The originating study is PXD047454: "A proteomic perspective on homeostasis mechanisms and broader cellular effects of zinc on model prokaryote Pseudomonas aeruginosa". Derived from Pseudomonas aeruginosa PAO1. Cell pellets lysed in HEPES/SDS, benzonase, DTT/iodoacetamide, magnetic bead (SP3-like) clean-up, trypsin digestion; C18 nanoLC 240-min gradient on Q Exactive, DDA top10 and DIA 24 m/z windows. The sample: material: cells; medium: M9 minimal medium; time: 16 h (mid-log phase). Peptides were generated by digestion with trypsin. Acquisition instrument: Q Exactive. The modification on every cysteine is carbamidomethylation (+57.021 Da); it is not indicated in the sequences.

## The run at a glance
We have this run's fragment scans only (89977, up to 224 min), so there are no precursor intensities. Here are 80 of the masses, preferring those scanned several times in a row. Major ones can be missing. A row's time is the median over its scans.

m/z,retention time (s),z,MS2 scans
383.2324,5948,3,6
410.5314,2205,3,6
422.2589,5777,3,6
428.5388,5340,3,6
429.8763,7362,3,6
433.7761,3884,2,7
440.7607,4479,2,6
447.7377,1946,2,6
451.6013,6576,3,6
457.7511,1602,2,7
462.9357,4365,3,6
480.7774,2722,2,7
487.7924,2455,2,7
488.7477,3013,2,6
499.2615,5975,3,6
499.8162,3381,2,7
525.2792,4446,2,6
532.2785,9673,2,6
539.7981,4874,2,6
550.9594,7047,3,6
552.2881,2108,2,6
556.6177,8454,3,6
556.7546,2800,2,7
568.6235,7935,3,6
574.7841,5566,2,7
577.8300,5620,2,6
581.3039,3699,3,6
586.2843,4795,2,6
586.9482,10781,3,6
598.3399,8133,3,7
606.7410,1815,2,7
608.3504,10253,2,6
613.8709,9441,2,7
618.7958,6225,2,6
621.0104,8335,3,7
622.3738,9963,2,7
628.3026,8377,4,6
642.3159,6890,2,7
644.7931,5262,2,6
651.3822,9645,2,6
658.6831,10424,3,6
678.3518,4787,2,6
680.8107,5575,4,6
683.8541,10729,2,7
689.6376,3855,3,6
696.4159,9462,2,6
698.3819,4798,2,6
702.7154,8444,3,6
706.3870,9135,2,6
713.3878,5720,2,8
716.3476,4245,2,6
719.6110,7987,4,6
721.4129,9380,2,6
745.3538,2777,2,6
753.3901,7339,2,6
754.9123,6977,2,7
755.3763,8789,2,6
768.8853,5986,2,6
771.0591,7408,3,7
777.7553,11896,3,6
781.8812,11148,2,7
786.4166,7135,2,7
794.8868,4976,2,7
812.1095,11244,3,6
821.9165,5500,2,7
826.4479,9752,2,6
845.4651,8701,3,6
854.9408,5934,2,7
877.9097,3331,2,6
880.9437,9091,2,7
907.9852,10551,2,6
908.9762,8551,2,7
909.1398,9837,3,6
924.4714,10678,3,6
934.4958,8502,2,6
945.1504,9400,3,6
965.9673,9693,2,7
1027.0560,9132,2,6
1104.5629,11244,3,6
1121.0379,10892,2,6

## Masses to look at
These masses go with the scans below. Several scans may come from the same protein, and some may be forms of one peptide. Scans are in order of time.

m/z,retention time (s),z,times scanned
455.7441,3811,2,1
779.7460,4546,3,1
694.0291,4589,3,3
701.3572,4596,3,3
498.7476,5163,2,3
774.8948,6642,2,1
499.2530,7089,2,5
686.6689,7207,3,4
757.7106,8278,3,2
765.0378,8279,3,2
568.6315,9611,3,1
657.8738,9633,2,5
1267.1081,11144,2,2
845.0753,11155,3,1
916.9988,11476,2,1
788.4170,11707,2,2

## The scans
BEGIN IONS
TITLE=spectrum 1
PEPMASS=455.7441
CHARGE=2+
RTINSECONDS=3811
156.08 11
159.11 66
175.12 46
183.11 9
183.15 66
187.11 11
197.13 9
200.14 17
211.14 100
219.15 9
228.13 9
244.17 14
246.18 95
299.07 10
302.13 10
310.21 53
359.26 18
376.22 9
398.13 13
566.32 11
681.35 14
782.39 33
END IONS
Marked peaks: 175.12 y1, 566.32 y4, 681.35 y5, 782.39 y6
Rank 1: KTDMFLR - 85%; none of these - 15%

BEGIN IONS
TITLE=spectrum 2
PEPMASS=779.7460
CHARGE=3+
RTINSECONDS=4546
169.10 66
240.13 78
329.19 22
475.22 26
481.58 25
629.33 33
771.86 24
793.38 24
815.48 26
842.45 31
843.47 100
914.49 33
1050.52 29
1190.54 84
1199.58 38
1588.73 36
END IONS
Marked peaks: 329.19 y3, 629.33 y6, 815.48 a9, 842.45 y8, 843.47 b9, 1199.58 y11
Rank 1: TRLTTAAGAPVVDNQNVQTAGPR - 60%; none of these - 40%

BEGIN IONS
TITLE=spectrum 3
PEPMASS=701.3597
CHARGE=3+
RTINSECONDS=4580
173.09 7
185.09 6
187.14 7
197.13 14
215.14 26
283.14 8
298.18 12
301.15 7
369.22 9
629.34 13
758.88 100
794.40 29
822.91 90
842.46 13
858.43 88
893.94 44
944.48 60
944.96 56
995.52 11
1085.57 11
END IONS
Marked peaks: 173.09 internal TA, 187.14 a2, 197.13 b2-H2O, 215.14 b2, 283.14 internal QTA-H2O, 298.18 b3-H2O, 301.15 internal QTA, 369.22 b4-H2O, 629.34 y6, 758.88 y14++, 794.40 y15++, 822.91 y16++, 842.46 y8, 858.43 y17++, 893.94 y18++, 944.48 y19++
Rank 1: LTTAAGAPVVDNQNVQTAGPR and a sodium ion in place of a proton (+21.982 Da), position not fixed by the fragments - 40%; none of these - 60%

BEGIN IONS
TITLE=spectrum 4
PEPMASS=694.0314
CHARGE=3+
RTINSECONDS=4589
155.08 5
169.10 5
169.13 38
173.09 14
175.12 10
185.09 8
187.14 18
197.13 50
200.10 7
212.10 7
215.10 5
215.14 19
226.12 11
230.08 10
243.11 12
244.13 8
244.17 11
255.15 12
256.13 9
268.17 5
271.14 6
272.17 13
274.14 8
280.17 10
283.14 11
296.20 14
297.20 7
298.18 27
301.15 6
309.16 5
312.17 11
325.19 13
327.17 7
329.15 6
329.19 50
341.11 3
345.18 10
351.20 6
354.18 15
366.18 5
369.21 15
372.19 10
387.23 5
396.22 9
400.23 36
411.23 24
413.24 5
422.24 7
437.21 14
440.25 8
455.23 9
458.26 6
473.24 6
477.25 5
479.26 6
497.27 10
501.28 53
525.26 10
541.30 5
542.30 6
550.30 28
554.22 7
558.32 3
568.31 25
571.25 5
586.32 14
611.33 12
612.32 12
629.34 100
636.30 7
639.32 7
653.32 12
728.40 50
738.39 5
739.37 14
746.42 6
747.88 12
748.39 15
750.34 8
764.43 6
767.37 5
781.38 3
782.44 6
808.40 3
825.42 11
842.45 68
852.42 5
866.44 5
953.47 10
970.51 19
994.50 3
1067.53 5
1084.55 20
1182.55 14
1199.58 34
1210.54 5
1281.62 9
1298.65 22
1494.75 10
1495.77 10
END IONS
Marked peaks: 155.08 internal GP, 169.10 internal AP, 173.09 internal TA, 175.12 y1, 187.14 a2, 197.13 b2-H2O, 200.10 internal AAG, 215.10 internal VD, 215.14 b2, 226.12 internal GAP, 230.08 internal DN, 243.11 internal NQ, 244.13 internal TAA, 255.15 y2-NH3, 256.13 internal TTA-H2O, 268.17 internal APV, 271.14 internal AAGA, 272.17 y2, 274.14 internal TTA, 283.14 internal QTA-H2O, 296.20 internal PVV, 298.18 b3-H2O, 301.15 internal QTA, 312.17 y3-NH3, 325.19 internal GAPV, 327.17 internal TAGP, 329.15 internal VDN, 329.19 y3, 345.18 internal TTAA, 369.21 b4-H2O, 387.23 b4, 400.23 y4, 411.23 internal PVVD, 440.25 b5-H2O, 458.26 b5, 497.27 b6-H2O, 501.28 y5, 525.26 internal PVVDN, 558.32 a7, 568.31 b7-H2O, 586.32 b7, 611.33 y6-H2O, 612.32 y6-NH3, 629.34 y6, 653.32 internal PVVDNQ, 728.40 y7, 739.37 y14-NH3++, 747.88 y14++, 748.39 y14++ isotope, 764.43 b9-H2O, 782.44 b9, 825.42 y8-NH3, 842.45 y8, 970.51 y9, 1067.53 y10-NH3, 1084.55 y10, 1182.55 y11-NH3, 1199.58 y11, 1281.62 y12-NH3, 1298.65 y12
Rank 1: LTTAAGAPVVDNQNVQTAGPR - 99%

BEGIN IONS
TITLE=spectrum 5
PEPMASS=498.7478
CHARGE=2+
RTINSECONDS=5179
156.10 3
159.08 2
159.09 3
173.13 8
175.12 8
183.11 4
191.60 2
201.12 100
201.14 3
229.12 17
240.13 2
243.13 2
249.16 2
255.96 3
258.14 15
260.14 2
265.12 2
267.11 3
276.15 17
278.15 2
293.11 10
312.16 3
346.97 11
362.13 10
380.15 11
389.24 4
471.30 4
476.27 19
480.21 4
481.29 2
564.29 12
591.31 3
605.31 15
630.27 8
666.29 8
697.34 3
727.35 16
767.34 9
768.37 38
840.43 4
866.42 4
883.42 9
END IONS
Marked peaks: 201.12 a2, 229.12 b2, 243.13 internal IE, 258.14 y2-H2O, 265.12 internal YE-CO, 276.15 y2, 293.11 internal YE, 362.13 internal YES-H2O, 380.15 internal YES, 389.24 y3, 476.27 y4, 605.31 y5, 768.37 y6
Rank 1: DLYESIEK - 99%

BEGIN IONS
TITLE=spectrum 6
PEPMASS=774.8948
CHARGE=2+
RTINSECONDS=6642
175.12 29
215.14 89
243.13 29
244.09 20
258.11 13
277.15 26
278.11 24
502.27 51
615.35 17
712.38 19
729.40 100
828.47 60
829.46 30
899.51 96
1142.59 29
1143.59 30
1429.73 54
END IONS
Marked peaks: 175.12 y1, 215.14 a2, 243.13 b2, 244.09 internal NE, 277.15 internal LY, 278.11 internal YN, 502.27 y4, 615.35 y5, 712.38 y6-NH3, 729.40 y6, 828.47 y7, 899.51 y8, 1142.59 y10, 1143.59 y10 isotope
Rank 1: ELYNEAVNLNNVR picked at isotope +1 - 99%

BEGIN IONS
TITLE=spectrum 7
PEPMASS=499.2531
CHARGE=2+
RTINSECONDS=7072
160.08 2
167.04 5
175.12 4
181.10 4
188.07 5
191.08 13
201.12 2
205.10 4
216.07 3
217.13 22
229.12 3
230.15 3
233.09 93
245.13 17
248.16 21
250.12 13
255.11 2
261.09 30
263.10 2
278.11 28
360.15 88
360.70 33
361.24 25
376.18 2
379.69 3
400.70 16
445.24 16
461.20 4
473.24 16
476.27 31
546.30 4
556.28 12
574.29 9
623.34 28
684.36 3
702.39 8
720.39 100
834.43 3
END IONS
Marked peaks: 201.12 internal DL-CO, 217.13 internal PF-CO, 229.12 internal DL, 230.15 y2-H2O, 245.13 internal PF, 248.16 y2, 250.12 a2, 261.09 b2-NH3, 263.10 internal FD, 278.11 b2, 360.15 internal PFD, 360.70 y6++, 361.24 y3, 376.18 internal FDL, 473.24 internal PFDL, 476.27 y4, 574.29 internal PFDLT, 623.34 y5, 702.39 y6-H2O, 720.39 y6, 834.43 y7
Rank 1: YNPFDLTK - 99%

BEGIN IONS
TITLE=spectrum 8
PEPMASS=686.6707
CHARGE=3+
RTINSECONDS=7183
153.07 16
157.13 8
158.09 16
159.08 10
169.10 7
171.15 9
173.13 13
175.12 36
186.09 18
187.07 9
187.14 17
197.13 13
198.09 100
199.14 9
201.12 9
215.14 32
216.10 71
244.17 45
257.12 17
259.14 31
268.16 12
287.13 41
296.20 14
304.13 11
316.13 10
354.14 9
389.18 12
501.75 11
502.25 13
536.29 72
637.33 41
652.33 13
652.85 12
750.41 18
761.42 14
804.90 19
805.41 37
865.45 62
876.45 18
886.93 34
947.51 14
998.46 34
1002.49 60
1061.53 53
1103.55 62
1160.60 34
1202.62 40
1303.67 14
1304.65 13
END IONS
Marked peaks: 158.09 y1-NH3, 159.08 internal SA, 173.13 internal TV-CO, 175.12 y1, 187.14 internal IT-CO, 197.13 internal IT-H2O, 198.09 b3-H2O, 201.12 internal TV, 215.14 internal IT, 216.10 b3, 259.14 y2-NH3, 287.13 b4, 354.14 internal THD, 501.75 y8++, 502.25 y8++ isotope, 536.29 y4, 637.33 y5, 652.33 y11++, 750.41 y6, 804.90 y14++, 805.41 y14++ isotope, 865.45 y7, 1002.49 y8, 1103.55 y9, 1202.62 y10, 1303.67 y11
Rank 1: GSAAYGTFTVTHDITPYTR - 99%

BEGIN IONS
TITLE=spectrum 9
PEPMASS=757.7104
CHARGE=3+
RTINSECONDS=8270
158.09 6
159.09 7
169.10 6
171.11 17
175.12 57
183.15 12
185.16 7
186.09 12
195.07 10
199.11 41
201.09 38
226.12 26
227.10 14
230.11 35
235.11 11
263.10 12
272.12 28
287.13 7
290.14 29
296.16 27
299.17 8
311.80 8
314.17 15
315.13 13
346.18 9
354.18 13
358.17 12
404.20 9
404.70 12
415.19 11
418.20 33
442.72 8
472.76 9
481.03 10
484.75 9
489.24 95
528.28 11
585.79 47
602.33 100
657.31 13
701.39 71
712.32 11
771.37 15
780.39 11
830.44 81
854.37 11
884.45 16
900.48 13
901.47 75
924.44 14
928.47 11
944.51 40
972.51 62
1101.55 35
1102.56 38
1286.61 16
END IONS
Marked peaks: 158.09 y1-NH3, 171.11 internal GI, 175.12 y1, 186.09 internal QG, 201.09 internal AE, 230.11 b2, 272.12 internal AEA, 287.13 internal TNA, 290.14 y2, 299.17 internal QGI, 315.13 internal NAE, 358.17 b3, 415.19 b4, 418.20 y3, 442.72 y8-NH3++, 489.24 y4, 528.28 b5, 602.33 y5, 657.31 b6, 701.39 y6, 771.37 b7, 830.44 y7, 884.45 b8, 901.47 y8, 972.51 y9, 1101.55 y10, 1102.56 y10 isotope
Rank 1: TQQGIENLTNAEAAEVIAQDR - 99%

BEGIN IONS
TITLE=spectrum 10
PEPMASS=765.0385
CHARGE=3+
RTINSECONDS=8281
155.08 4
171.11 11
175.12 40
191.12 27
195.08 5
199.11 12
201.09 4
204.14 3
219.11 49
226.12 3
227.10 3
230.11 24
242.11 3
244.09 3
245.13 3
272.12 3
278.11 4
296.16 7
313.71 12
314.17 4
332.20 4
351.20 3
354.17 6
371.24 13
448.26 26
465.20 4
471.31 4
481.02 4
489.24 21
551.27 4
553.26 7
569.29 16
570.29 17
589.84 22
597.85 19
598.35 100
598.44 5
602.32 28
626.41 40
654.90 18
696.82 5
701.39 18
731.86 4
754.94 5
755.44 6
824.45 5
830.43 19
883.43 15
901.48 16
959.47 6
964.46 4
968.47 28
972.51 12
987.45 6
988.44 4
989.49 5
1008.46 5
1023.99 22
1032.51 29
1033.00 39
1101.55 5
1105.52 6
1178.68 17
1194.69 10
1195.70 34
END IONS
Relative to scan 9, this peptide measures about 21.98 Da heavier. Recurring here: scan 9's y1, y4, y5, y6, y7, y8, y9 and y10.
Marked peaks: 175.12 y1, 230.11 b2, 245.13 y4++, 272.12 internal AEA, 351.20 y6++, 489.24 y4, 551.27 y10++, 602.32 y5, 701.39 y6, 830.43 y7, 883.43 y16++, 901.48 y8, 959.47 y18-H2O++, 968.47 y18++, 972.51 y9, 1023.99 y19-NH3++, 1032.51 y19++, 1101.55 y10
Rank 1: TQQGIENLTNAEAAEVIAQDR plus a sodium ion in place of a proton (+21.982 Da), site not determined - 90%

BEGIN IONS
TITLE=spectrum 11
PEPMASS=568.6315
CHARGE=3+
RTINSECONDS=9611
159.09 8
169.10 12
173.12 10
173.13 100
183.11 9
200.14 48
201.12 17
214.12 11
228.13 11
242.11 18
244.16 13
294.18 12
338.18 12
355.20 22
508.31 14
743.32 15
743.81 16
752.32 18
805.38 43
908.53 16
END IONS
Marked peaks: -
Rank 1: not identified

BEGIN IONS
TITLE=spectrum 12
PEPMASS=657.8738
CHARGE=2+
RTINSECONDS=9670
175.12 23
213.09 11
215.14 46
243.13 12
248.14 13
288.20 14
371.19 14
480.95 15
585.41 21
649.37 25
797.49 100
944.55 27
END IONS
Marked peaks: 175.12 y1, 213.09 internal PD, 215.14 a2, 243.13 b2, 371.19 b3, 585.41 y5, 797.49 y7, 944.55 y8
Rank 1: IEQFPDLLIAR - 99%

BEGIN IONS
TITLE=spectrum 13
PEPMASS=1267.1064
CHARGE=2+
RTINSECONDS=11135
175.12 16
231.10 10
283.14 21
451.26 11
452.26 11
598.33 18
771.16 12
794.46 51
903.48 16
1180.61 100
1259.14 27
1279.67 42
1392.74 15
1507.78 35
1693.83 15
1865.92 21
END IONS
Marked peaks: 175.12 y1, 231.10 internal TE, 283.14 a2, 451.26 y3, 598.33 y4, 794.46 y6, 1180.61 y10, 1279.67 y11, 1392.74 y12, 1507.78 y13
Rank 1: FYTEQGNWDLVGNNTPVFYLR - 90%

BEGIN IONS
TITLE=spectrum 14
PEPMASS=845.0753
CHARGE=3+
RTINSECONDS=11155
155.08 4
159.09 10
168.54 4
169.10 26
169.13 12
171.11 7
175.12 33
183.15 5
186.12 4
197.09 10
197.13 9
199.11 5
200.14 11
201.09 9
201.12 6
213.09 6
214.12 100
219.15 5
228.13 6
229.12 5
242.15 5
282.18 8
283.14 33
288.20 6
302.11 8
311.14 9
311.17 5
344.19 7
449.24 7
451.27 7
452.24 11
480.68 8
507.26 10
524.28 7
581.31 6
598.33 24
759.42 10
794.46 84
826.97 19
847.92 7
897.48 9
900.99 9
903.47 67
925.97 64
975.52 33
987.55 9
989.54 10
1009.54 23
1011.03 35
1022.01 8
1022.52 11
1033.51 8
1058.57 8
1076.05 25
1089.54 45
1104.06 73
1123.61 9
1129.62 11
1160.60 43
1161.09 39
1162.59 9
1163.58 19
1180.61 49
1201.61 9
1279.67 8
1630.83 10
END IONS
Same neutral mass as scan 13, in a different charge state and at about the same time. Recurring here: scan 13's y1, y3, y4, y6, y10 and y11.
Marked peaks: 159.09 imm. W, 175.12 y1, 283.14 a2, 288.20 y2, 311.14 b2, 344.19 internal PVF, 451.27 y3, 507.26 internal PVFY, 581.31 y4-NH3, 598.33 y4, 794.46 y6, 1009.54 y8, 1123.61 y9, 1162.59 y10-H2O, 1163.58 y10-NH3, 1180.61 y10, 1279.67 y11
Rank 1: FYTEQGNWDLVGNNTPVFYLR - 99%

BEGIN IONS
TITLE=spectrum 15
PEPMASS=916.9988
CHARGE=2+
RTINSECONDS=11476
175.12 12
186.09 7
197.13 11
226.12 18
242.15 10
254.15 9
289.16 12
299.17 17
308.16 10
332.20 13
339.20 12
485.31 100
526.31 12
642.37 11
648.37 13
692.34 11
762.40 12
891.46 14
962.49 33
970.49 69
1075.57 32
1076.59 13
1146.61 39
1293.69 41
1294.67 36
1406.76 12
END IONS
Marked peaks: 186.09 internal GQ, 226.12 internal PQ, 242.15 b3, 299.17 b4, 332.20 internal LFA, 339.20 internal PQL, 485.31 y4, 648.37 y5, 891.46 y7, 962.49 y8, 1075.57 y9, 1146.61 y10, 1293.69 y11, 1406.76 y12
Rank 1: AGLGQLFALAENYPQLK - 99%

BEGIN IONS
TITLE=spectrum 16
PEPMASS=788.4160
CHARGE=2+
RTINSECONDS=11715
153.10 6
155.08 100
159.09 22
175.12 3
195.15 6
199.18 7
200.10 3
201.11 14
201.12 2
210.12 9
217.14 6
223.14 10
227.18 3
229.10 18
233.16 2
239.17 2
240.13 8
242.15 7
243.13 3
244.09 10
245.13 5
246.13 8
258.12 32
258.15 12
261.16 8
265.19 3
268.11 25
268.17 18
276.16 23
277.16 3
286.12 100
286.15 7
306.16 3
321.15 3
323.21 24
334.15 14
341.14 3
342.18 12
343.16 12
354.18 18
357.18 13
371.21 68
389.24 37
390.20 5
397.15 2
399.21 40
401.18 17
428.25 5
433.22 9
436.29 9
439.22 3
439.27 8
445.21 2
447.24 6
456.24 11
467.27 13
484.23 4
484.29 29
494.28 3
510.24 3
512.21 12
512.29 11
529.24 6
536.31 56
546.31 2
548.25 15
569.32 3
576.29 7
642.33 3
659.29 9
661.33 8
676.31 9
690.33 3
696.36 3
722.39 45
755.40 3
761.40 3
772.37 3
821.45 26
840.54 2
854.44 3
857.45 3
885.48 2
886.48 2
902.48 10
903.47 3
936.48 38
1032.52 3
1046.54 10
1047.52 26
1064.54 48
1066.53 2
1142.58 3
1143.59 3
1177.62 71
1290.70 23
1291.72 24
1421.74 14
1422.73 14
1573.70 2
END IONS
Marked peaks: 155.08 b2, 159.09 imm. W, 199.18 internal LL-CO, 201.11 internal PM-CO, 217.14 internal ML-CO, 227.18 internal LL, 229.10 internal PM, 233.16 internal FL-CO, 242.15 internal LQ, 243.13 internal LE, 244.09 internal QD, 245.13 internal ML, 258.15 y2-H2O, 261.16 internal FL, 268.11 b3-H2O, 276.16 y2, 286.12 b3, 286.15 internal VW, 306.16 internal WF-CO, 334.15 internal WF, 342.18 internal PML, 343.16 internal QDV, 357.18 internal LQD, 371.21 a4, 389.24 y3, 390.20 internal FLE, 399.21 b4, 401.18 internal DVW, 433.22 internal VWF, 447.24 internal WFL, 456.24 internal LQDV, 484.29 a5, 494.28 b5-H2O, 512.29 b5, 529.24 internal QDVW, 536.31 y4, 546.31 internal VWFL, 548.25 internal DVWF, 722.39 y5, 821.45 y6, 854.44 b8, 936.48 y7, 1047.52 y8-NH3, 1064.54 y8, 1177.62 y9, 1290.70 y10, 1291.72 y10 isotope, 1421.74 y11, 1422.73 y11 isotope
Rank 1: GPMLLQDVWFLEK - 99%

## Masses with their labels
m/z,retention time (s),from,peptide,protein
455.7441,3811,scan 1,KTDMFLR,katA
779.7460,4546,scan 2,TRLTTAAGAPVVDNQNVQTAGPR (uncertain),"katA, if the peptide is right"
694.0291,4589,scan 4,LTTAAGAPVVDNQNVQTAGPR,katA
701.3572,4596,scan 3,"LTTAAGAPVVDNQNVQTAGPR, carrying a sodium ion in place of a proton (+21.982 Da) at an undetermined site (only a guess)","katA, if the peptide is right"
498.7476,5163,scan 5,DLYESIEK,katA
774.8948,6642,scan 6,ELYNEAVNLNNVR picked at isotope +1,LemA family protein (Q9HW33)
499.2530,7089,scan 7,YNPFDLTK,katA
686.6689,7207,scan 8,GSAAYGTFTVTHDITPYTR,katA
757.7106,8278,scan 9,TQQGIENLTNAEAAEVIAQDR,katA
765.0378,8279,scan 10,TQQGIENLTNAEAAEVIAQDR with a sodium ion in place of a proton (+21.982 Da); the site is not settled,katA
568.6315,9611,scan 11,unlabelled,-
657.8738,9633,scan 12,IEQFPDLLIAR,LemA family protein (Q9HW33)
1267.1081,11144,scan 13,FYTEQGNWDLVGNNTPVFYLR,katA
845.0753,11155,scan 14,FYTEQGNWDLVGNNTPVFYLR,katA
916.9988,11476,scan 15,AGLGQLFALAENYPQLK,LemA family protein (Q9HW33)
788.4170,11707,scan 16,GPMLLQDVWFLEK,katA

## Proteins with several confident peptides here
- Scans 1, 4, 5, 7, 8, 9, 10, 13, 14 and 16: 8 peptides of Catalase A (katA, O52762). These scans cover residues 7-40, 58-76, 86-92, 116-136, 218-238, 244-251 and 274-281 of its 482 residues. Scans 2 and 3 may belong here too.
- Scans 6, 12 and 15: 3 peptides of LemA family protein (PA4369, Q9HW33). These scans cover residues 100-116 and 140-163 of its 190 residues.